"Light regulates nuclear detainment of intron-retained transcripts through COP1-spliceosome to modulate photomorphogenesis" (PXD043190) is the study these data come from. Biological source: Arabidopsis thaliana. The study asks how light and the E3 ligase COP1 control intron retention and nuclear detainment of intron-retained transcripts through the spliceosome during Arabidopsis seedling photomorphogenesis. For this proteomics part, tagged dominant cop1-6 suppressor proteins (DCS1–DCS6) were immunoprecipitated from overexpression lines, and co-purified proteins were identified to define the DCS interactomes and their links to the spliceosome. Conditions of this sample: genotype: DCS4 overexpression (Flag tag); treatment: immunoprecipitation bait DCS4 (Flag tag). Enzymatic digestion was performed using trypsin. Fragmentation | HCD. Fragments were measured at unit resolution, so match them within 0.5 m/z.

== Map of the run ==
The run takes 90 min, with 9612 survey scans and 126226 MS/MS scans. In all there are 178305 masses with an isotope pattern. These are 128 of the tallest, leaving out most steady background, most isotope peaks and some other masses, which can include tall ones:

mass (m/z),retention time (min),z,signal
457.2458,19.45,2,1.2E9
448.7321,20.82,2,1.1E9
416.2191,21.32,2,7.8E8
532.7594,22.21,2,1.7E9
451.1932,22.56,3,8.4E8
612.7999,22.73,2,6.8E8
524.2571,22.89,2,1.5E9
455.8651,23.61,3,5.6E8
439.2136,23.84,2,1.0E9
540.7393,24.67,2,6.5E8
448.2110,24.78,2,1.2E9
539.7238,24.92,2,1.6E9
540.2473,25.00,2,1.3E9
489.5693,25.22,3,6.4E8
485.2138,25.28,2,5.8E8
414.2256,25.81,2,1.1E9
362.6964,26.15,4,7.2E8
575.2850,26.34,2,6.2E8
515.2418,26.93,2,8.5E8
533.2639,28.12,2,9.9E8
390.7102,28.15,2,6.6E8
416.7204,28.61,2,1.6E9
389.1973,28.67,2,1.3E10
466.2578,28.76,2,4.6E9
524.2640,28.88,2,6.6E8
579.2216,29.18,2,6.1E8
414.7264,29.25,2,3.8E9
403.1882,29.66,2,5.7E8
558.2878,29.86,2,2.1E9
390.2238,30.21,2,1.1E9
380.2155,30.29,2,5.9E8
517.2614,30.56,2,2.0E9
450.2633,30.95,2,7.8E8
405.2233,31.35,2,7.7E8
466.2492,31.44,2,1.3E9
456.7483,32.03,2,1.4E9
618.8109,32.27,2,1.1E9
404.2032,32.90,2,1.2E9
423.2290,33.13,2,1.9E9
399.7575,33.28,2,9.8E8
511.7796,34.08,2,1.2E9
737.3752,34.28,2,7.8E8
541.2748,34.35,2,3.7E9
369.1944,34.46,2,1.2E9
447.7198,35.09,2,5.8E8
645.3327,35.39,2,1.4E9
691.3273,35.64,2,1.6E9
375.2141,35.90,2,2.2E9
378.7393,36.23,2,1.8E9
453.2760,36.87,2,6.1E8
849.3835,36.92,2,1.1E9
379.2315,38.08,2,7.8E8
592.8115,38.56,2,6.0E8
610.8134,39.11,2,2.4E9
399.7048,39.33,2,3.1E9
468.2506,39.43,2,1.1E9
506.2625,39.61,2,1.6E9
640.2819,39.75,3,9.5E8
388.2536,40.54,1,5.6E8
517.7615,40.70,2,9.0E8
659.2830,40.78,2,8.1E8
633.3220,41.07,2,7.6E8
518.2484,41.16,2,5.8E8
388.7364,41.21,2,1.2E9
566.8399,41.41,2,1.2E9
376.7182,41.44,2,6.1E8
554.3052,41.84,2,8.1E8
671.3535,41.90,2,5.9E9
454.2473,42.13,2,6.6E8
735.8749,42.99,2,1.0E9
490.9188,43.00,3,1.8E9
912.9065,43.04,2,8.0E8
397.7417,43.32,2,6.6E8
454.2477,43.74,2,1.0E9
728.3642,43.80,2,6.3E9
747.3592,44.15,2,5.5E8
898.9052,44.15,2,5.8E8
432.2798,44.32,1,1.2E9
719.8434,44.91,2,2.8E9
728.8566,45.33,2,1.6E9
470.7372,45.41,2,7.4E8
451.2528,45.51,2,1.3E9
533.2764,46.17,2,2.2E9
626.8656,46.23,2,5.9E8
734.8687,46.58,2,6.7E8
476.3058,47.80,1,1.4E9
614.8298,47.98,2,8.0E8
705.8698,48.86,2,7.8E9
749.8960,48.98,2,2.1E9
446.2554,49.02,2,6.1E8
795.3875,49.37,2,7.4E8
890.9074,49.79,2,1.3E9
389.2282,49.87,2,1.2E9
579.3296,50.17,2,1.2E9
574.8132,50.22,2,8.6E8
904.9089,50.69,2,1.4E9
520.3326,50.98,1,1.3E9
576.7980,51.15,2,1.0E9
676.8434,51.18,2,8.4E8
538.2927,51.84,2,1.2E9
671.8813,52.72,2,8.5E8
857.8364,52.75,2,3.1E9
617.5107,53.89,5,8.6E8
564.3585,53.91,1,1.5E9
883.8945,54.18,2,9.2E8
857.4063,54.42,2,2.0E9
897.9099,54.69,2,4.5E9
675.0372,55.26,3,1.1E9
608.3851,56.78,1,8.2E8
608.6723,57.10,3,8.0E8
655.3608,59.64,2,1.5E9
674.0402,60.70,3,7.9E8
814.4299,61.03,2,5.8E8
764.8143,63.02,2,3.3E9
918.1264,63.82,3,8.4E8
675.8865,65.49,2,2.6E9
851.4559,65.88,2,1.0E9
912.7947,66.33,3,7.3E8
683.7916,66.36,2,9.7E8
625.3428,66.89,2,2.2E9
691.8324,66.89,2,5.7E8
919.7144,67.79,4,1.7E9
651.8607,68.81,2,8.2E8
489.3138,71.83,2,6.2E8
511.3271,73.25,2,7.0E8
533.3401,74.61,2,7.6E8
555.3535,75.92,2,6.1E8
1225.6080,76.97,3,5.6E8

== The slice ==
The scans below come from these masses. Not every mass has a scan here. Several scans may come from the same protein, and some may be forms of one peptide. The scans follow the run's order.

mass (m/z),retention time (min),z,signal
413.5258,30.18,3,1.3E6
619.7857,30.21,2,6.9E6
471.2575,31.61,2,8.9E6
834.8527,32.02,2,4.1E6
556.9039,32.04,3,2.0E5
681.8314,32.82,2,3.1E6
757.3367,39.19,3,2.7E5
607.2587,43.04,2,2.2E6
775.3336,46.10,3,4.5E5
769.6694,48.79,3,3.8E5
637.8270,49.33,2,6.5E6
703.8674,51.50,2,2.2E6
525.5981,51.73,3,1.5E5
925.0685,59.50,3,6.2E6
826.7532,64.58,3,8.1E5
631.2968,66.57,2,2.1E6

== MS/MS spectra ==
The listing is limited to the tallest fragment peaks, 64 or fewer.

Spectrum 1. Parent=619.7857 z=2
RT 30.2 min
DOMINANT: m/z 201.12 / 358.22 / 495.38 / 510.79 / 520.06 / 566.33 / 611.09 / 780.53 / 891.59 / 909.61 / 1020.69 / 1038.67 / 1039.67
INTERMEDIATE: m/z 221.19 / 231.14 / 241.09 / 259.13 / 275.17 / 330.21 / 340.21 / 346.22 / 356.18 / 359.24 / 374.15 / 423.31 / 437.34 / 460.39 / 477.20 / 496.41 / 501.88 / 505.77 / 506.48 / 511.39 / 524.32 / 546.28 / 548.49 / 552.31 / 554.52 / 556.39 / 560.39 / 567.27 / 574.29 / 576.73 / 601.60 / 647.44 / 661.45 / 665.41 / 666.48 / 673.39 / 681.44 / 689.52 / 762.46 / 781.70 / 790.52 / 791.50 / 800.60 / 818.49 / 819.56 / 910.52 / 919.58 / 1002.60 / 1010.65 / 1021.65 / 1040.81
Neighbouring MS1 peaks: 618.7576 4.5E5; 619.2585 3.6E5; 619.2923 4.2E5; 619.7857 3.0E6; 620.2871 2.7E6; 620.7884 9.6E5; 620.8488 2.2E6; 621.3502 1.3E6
What it could be:
* SLEEDVAHHTT [99%]
Peak identities: b2 201.12; y2 221.19; b3 330.21; y3-H2O 340.21; y3 358.22; y3 isotope 359.24; y4 495.38; y4 isotope 496.41; y9^2+ 520.06; y5 566.33; y5 isotope 567.27; b5 574.29; precursor-H2O^2+ 611.09; y6-H2O 647.44; y6 665.41; y6 isotope 666.48; b6 673.39; y7-H2O 762.46; y7 780.53; y7 isotope 781.70; y8 909.61; y8 isotope 910.52; y9 1038.67; y9 isotope 1039.67

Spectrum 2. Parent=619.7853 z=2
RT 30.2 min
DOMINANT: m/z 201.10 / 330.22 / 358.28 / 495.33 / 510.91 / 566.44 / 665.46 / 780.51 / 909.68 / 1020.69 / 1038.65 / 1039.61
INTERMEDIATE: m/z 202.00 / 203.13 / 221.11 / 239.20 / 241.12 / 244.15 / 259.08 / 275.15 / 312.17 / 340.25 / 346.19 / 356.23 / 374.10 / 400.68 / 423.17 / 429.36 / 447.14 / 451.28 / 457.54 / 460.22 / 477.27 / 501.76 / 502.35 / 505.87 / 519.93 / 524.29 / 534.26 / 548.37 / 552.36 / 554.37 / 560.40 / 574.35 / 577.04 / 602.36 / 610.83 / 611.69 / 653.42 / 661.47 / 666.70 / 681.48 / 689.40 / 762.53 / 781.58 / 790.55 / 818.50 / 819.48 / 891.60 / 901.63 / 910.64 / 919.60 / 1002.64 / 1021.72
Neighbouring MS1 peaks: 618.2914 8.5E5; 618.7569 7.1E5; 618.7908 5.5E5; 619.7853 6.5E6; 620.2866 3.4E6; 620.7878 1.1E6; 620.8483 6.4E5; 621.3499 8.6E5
The same precursor as scan 1 and at about the same time. Recurring here: scan 1's y3, y4, y5, y6, y7, y8, y9 and y9^2+.
What it could be:
* SLEEDVAHHTT [99%]
Peak identities: b2 201.10; y2 221.11; b3-H2O 312.17; b3 330.22; y3-H2O 340.25; y3 358.28; y4 495.33; y9^2+ 519.93; y5-H2O 548.37; y5 566.44; b5 574.35; precursor-H2O^2+ 610.83; y6 665.46; y7 780.51; y7 isotope 781.58; y8 909.68; y8 isotope 910.64; y9 1038.65; y9 isotope 1039.61

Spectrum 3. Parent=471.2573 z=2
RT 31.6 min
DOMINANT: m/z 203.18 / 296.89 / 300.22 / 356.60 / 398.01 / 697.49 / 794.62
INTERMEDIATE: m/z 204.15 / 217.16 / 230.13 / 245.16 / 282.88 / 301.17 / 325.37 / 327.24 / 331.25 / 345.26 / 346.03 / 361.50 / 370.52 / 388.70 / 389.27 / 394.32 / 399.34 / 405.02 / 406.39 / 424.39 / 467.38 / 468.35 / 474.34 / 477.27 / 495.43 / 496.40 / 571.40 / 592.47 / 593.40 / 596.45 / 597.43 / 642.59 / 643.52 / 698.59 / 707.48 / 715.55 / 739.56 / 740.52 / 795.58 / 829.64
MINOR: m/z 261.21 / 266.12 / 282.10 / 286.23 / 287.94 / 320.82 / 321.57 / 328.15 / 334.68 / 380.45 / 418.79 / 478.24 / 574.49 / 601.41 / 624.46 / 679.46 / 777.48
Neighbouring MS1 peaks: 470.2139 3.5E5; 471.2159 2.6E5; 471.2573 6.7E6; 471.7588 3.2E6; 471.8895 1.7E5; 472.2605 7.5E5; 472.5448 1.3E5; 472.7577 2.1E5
What it could be:
* FPTKPAPPS [99%]
Peak identities: y2 203.18; a2 217.16; b2 245.16; y3 300.22; b7^2+ 370.52; y8^2+ 398.01; y5 468.35; b4 474.34; b5 571.40; y6 596.45; y6 isotope 597.43; b6-H2O 624.46; b6 642.59; b6 isotope 643.52; y7-H2O 679.46; y7 697.49; y7 isotope 698.59; b7 739.56; b7 isotope 740.52; y8-NH3 777.48; y8 794.62; y8 isotope 795.58

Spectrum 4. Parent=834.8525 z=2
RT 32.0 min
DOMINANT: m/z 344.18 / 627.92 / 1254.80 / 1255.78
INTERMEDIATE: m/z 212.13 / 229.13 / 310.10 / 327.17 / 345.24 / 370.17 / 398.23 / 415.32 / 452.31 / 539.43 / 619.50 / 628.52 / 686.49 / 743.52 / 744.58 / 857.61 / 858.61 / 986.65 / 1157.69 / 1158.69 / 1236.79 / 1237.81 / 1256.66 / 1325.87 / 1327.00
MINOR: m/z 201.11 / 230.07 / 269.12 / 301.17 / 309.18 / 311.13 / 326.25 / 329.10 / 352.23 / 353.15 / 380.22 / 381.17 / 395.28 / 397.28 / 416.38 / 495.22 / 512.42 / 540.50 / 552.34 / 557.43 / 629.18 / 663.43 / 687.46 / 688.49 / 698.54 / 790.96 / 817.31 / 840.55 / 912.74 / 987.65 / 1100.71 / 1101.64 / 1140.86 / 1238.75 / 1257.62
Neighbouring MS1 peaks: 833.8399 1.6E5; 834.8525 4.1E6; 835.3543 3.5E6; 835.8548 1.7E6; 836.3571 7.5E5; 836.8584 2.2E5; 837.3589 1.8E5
What it could be:
* NNDAPGNENGFSGGYR [99%]
Peak identities: b2-NH3 212.13; b2 229.13; b3-H2O 326.25; b3-NH3 327.17; b3 344.18; y3 395.28; b4-H2O 397.28; b4-NH3 398.23; b4 415.32; b4 isotope 416.38; y4 452.31; b5-NH3 495.22; b5 512.42; y5 539.43; y5 isotope 540.50; b6-NH3 552.34; y12^2+ 627.92; y13^2+ 663.43; y6 686.49; y6 isotope 687.46; y7 743.52; y7 isotope 744.58; y8-NH3 840.55; y8 857.61; y8 isotope 858.61; y9 986.65; y9 isotope 987.65; y10 1100.71; y10 isotope 1101.64; y11 1157.69; y11 isotope 1158.69; y12-H2O 1236.79; y12-NH3 1237.81; y12-NH3 isotope 1238.75; y12 1254.80; y12 isotope 1255.78; y13 1325.87; y13 isotope 1327.00

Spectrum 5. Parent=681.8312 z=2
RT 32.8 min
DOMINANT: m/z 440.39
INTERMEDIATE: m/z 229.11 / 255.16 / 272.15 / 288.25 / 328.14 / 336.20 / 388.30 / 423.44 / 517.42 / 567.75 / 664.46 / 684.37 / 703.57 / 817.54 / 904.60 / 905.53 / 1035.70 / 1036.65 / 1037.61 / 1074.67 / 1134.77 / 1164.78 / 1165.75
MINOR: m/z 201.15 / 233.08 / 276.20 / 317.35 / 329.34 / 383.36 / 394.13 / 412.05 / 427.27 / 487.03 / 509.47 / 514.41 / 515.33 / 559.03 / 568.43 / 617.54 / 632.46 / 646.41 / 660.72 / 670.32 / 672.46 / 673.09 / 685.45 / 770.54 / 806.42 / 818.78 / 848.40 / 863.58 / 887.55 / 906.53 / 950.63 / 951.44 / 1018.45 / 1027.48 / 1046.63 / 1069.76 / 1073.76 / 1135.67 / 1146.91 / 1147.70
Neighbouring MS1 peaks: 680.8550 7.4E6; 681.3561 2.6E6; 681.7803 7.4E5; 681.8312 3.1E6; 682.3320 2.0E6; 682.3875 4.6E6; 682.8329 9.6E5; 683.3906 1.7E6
What it could be:
* VVEMSNGEEAGIK [99%]
Peak identities: y3 317.35; b3 328.14; y4 388.30; y5 517.42; y6 646.41; y7 703.57; y8 817.54; y9-NH3 887.55; y9 904.60; y9 isotope 905.53; y10 1035.70; y10 isotope 1036.65; b10 1046.63; y11-NH3 1147.70; y11 1164.78; y11 isotope 1165.75

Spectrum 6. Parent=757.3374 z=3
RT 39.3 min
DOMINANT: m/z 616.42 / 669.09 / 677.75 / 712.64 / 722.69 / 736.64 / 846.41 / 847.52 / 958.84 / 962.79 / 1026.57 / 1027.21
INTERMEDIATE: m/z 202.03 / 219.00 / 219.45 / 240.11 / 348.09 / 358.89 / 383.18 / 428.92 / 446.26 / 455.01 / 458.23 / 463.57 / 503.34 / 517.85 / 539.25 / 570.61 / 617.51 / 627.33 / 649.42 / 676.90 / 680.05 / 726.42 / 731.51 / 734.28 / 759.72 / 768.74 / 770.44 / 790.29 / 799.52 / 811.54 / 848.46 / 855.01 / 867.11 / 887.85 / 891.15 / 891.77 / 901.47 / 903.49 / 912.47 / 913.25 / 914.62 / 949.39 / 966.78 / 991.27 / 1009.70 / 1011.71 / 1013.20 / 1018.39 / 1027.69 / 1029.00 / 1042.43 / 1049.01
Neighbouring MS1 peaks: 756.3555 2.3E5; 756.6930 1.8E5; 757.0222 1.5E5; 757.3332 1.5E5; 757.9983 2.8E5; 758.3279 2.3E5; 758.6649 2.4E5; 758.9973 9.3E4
What it could be:
* AM[+15.9949]EVDEKPTEDYN[+0.9840]DIGGLEK [98%]
Peak identities: b2 219.00; b3 348.09; y4 446.26; y5 503.34; y6 616.42; y6 isotope 617.51; y11^2+ 627.33; y12^2+ 677.75; b12^2+ 712.64; y13^2+ 726.42; y7 731.51; b13^2+ 770.44; y14^2+ 790.29; y8 846.41; y8 isotope 847.52; y15^2+ 855.01; y16^2+ 912.47; y9 1009.70; y18^2+ 1026.57

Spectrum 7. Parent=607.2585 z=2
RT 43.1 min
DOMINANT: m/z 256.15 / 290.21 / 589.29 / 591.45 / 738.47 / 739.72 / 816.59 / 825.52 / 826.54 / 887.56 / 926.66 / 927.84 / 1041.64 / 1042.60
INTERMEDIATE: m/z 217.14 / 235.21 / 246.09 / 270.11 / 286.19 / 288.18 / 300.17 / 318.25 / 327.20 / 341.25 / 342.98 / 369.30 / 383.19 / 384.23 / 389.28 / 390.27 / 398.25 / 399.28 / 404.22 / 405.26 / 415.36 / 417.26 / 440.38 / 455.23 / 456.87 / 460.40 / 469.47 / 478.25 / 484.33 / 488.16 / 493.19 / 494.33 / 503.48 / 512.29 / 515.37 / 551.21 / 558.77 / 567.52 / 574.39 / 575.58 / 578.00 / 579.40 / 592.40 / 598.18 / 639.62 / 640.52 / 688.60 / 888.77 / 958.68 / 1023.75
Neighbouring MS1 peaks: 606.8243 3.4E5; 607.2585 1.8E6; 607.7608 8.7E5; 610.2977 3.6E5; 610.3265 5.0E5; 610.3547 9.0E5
What it could be:
* ATDTSFWDDR [99%]
Peak identities: b3-H2O 270.11; b3 288.18; y2 290.21; b4 389.28; y3 405.26; y4-NH3 574.39; y4 591.45; y4 isotope 592.40; y5 738.47; y6 825.52; y6 isotope 826.54; y7 926.66; y7 isotope 927.84; y8 1041.64; y8 isotope 1042.60

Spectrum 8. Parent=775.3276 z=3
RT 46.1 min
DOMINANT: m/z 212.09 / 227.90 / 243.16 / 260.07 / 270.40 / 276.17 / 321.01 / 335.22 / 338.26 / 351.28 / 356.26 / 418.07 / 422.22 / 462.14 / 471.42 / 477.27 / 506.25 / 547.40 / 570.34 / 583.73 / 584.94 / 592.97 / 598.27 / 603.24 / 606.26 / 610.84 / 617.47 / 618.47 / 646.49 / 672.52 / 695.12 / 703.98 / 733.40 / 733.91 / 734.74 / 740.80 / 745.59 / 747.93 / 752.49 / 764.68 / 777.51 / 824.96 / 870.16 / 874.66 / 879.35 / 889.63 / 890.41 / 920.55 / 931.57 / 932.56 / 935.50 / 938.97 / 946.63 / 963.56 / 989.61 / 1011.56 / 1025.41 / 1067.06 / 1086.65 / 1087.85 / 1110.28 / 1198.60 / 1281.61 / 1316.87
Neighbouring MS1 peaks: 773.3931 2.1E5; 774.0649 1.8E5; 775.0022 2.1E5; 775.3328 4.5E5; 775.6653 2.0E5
What it could be:
* M[+15.9949]QWYAFHEEPAGGADAPN[+0.9840]GMK [90%]
Peak identities: b2 276.17; y3 335.22; y5 547.40; y6 618.47; b11^2+ 703.98; y7 733.40; b16^2+ 889.63; y11 989.61; y19^2+ 1025.41; y12 1086.65

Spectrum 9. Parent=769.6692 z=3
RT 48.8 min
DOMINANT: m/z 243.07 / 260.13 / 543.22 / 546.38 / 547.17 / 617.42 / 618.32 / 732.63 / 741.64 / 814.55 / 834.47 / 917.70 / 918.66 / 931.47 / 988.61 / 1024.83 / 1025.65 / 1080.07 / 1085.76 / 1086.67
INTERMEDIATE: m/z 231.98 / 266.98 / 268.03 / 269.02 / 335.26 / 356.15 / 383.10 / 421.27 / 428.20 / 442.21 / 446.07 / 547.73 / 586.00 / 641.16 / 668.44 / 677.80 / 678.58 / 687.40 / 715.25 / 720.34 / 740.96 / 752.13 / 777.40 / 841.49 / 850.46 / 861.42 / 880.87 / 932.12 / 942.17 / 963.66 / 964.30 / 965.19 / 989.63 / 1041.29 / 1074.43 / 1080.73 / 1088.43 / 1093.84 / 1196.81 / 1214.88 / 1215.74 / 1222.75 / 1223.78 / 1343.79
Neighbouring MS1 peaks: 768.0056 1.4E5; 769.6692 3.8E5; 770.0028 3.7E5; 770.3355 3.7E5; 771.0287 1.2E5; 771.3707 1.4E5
What it could be:
* MQWYAFHEEPAGGADAPNGMK [99%]
Peak identities: b2 or y2-H2O 260.13; y3 335.26; y12^2+ 543.22; y5 546.38; y6 617.42; y6 isotope 618.32; y7 732.63; y15^2+ 740.96; y16^2+ 814.55; y10 917.70; y10 isotope 918.66; y18^2+ 931.47; y11 988.61; y19^2+ 1024.83; y12 1085.76; b8 1093.84; y13 1214.88; b9 1222.75; b9 isotope 1223.78; y14 1343.79

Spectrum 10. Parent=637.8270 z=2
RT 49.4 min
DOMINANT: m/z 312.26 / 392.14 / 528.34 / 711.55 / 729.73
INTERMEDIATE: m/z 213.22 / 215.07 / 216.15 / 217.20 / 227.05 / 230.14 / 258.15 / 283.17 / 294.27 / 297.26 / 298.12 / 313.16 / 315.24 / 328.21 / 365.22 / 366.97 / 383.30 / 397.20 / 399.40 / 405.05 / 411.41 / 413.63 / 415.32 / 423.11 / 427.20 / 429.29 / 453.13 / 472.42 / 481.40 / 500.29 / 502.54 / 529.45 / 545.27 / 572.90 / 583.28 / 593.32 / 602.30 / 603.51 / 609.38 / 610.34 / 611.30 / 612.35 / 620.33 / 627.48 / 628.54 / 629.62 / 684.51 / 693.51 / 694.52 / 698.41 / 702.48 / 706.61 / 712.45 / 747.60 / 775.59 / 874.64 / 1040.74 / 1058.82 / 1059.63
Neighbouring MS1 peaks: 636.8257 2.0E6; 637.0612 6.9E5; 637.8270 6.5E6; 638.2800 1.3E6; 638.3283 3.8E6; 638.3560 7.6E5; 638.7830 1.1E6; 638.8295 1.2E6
What it could be:
* QSVETTTPVDVV [99%]
Peak identities: y2 217.20; b3-H2O 297.26; b3-NH3 298.12; b3 315.24; b4-NH3 427.20; y5 528.34; b5 545.27; b7 747.60; b10 1058.82

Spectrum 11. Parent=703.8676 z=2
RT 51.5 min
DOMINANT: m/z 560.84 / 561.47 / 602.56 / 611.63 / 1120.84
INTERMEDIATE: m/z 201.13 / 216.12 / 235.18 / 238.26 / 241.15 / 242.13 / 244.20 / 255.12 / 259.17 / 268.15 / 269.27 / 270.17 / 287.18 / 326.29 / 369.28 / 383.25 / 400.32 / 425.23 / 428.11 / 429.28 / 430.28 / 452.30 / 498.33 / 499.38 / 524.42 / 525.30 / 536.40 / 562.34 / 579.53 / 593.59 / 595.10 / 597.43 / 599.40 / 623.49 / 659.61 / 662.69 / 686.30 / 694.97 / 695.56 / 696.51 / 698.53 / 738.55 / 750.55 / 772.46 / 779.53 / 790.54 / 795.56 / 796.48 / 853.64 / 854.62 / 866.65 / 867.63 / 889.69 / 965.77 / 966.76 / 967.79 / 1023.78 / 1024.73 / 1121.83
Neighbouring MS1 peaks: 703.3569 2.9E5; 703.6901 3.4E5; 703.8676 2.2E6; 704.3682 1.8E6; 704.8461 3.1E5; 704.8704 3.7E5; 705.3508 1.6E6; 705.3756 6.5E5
What it could be:
* ANTPGIDDVVVAVH [99%]
Peak identities: y2-NH3 238.26; y2 255.12; a3 259.17; b3-H2O 269.27; b3-NH3 270.17; b3 287.18; y3 326.29; y4 425.23; y5 524.42; y5 isotope 525.30; b6-H2O 536.40; y11^2+ 560.84; y12-H2O^2+ 602.56; y12^2+ 611.63; y6 623.49; y13-H2O^2+ 659.61; precursor-H2O^2+ 694.97; y7 738.55; y8 853.64; y8 isotope 854.62; y10 1023.78; y10 isotope 1024.73; y11 1120.84; y11 isotope 1121.83

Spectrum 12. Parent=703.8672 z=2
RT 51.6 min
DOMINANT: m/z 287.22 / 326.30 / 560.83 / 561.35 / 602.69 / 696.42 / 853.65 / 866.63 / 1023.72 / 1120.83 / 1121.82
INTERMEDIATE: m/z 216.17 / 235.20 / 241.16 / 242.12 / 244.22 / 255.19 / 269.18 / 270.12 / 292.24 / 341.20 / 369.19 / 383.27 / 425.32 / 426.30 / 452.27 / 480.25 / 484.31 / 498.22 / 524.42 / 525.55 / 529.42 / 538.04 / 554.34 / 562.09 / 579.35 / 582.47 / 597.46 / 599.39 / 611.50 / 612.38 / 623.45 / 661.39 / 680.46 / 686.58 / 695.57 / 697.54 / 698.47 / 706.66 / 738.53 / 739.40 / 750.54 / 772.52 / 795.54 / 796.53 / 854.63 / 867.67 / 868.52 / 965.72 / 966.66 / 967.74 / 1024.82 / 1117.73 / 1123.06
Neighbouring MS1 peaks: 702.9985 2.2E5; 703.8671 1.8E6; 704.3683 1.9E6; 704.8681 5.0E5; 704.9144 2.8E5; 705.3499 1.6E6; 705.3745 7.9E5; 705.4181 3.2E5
The same precursor as scan 11 and at about the same time. The peaks in common include scan 11's y5, y6, y7, y8, y10, y11, y11^2+ and y12^2+.
What it could be:
* ANTPGIDDVVVAVH [99%]
Peak identities: y2 255.19; b3-H2O 269.18; b3 287.22; y3 326.30; y4 425.32; y5 524.42; y5 isotope 525.55; b6 554.34; y11^2+ 560.83; y12^2+ 611.50; y6 623.45; y7 738.53; y7 isotope 739.40; y8 853.65; y8 isotope 854.63; y9 966.66; y9 isotope 967.74; y10 1023.72; y10 isotope 1024.82; y11 1120.83; y11 isotope 1121.82

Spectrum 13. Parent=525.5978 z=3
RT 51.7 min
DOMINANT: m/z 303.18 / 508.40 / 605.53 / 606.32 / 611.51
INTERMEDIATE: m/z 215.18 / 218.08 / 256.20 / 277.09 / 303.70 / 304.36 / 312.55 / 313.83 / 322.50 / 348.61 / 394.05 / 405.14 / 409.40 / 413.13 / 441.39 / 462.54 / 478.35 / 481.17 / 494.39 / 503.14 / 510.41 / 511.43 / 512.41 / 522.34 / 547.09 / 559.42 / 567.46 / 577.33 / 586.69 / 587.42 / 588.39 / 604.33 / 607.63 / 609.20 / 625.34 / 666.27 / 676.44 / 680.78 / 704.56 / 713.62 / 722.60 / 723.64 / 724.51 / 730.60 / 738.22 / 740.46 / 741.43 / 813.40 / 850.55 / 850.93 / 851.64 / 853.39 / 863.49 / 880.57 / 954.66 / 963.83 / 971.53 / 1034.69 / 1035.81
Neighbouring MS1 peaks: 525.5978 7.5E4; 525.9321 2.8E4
What it could be:
* VDTSHALSSAPWFR as its M+1 isotope [99%]
Peak identities: b2 215.18; y4^2+ 303.18; y3 508.40; a5 512.41; b5-H2O 522.34; y10^2+ 586.69; y4-H2O 587.42; y4 605.53; b6 611.51; y5 676.44; y12^2+ 680.78; b7 724.51; y13^2+ 738.22; y7 850.55; b9-H2O 880.57; y9 1034.69; y9 isotope 1035.81

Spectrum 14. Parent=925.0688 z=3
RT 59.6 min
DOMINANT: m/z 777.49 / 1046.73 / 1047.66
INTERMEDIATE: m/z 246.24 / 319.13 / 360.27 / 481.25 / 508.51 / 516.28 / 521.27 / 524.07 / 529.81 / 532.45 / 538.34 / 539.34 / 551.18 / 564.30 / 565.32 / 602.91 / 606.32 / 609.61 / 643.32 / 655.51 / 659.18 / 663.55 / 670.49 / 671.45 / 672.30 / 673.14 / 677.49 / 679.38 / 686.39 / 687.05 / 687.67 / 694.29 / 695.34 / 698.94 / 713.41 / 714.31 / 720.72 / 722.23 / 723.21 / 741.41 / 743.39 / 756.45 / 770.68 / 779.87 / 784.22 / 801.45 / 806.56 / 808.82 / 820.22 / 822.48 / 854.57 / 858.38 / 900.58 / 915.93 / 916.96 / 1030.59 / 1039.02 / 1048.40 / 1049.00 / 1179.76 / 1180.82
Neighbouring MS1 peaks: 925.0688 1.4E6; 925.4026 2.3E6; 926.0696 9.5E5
What it could be: no reliable match

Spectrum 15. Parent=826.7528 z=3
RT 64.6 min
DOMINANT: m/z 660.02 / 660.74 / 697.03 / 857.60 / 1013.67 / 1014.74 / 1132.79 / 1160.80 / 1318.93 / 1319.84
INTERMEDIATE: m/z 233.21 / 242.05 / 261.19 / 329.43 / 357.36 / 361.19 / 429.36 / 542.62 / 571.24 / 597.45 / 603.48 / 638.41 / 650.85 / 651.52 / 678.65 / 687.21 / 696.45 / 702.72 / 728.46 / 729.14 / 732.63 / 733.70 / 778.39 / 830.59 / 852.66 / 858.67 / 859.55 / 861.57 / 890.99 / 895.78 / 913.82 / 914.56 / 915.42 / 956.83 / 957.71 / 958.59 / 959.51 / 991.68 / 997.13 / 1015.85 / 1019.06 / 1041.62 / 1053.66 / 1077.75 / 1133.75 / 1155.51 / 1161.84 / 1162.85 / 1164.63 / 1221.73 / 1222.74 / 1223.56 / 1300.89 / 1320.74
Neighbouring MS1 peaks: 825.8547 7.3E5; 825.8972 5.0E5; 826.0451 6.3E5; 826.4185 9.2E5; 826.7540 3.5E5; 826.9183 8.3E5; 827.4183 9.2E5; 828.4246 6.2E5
What it could be:
* LRVDIMEVGFPGSSEEELETIK [99%]
Peak identities: b7^2+ 429.36; b5 597.45; y5 603.48; y12^2+ 660.02; b6 728.46; y6 732.63; y13^2+ 733.70; b7 857.60; b7 isotope 858.67; y7 861.57; b9 1013.67; b9 isotope 1014.74; y9 1077.75; a10 1132.79; b10 1160.80; b10 isotope 1161.84; y10 1164.63; y11 1221.73; y11 isotope 1222.74; y12-H2O 1300.89; y12 1318.93; y12 isotope 1319.84

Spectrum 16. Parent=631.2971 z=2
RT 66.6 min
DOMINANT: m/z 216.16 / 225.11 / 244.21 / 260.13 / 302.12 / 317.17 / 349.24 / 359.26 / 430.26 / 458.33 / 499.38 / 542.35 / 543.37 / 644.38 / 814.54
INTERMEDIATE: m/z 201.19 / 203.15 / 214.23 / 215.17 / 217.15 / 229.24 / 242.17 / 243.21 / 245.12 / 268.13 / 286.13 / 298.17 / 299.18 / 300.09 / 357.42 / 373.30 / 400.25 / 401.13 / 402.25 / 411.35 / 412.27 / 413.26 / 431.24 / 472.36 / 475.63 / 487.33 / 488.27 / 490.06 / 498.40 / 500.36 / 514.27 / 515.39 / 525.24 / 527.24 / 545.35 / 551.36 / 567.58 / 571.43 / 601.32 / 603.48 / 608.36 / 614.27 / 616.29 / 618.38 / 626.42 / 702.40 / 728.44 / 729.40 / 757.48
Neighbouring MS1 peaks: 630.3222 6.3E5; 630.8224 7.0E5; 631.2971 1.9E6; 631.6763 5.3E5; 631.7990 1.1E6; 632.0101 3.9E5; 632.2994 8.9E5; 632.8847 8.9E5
What it could be:
* GWDEGVIGMQIG [98%]
Peak identities: a2 216.16; b2 244.21; y3 317.17; b3 359.26; y4-H2O 430.26; y5-H2O 487.33; b4 488.27; b5-H2O 527.24; b5 545.35; y6 618.38; b6 644.38; b7 757.48; b8 814.54

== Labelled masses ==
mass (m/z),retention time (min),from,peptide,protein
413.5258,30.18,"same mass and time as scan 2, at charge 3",SLEEDVAHHTT,ANN1
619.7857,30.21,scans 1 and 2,SLEEDVAHHTT,ANN1
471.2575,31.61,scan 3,FPTKPAPPS,RGGC
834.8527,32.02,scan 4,NNDAPGNENGFSGGYR,RGGC
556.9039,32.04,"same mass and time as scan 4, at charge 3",NNDAPGNENGFSGGYR,RGGC
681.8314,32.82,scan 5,VVEMSNGEEAGIK,hypothetical protein (A0A7G2FDU6)
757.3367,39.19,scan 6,AM[+15.9949]EVDEKPTEDYN[+0.9840]DIGGLEK,RPT5A (or a close relative)
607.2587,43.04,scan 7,ATDTSFWDDR,hypothetical protein (A0A7G2FDU6)
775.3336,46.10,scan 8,M[+15.9949]QWYAFHEEPAGGADAPN[+0.9840]GMK,ZEP
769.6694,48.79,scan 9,MQWYAFHEEPAGGADAPNGMK,ZEP
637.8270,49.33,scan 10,QSVETTTPVDVV,ZEP
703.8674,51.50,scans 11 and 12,ANTPGIDDVVVAVH,MAM1
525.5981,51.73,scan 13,VDTSHALSSAPWFR as its M+1 isotope,arogenate dehydratase (A0A7G2ECX8)
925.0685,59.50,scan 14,unassigned,-
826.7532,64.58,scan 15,LRVDIMEVGFPGSSEEELETIK,MAM1
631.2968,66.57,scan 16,GWDEGVIGMQIG,FKBP12

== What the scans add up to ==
- Scans 3 and 4: 2 peptides of RGG repeats nuclear RNA binding protein C (RGGC, Q9LVT8). These scans cover residues 43-51 and 89-104 of its 357 residues.
- Scans 5 and 7: 2 peptides of hypothetical protein (AT9943_LOCUS20588, A0A7G2FDU6). These scans cover residues 118-127 and 230-242 of its 843 residues.
- Scans 8, 9 and 10: 2 peptides of Zeaxanthin epoxidase, chloroplastic (ZEP, Q9FGC7). These scans cover residues 303-323 and 406-417 of its 667 residues.
- Scans 11, 12 and 15: 2 peptides of Methylthioalkylmalate synthase 1, chloroplastic (MAM1, Q9FG67). These scans cover residues 118-139 and 279-292 of its 506 residues.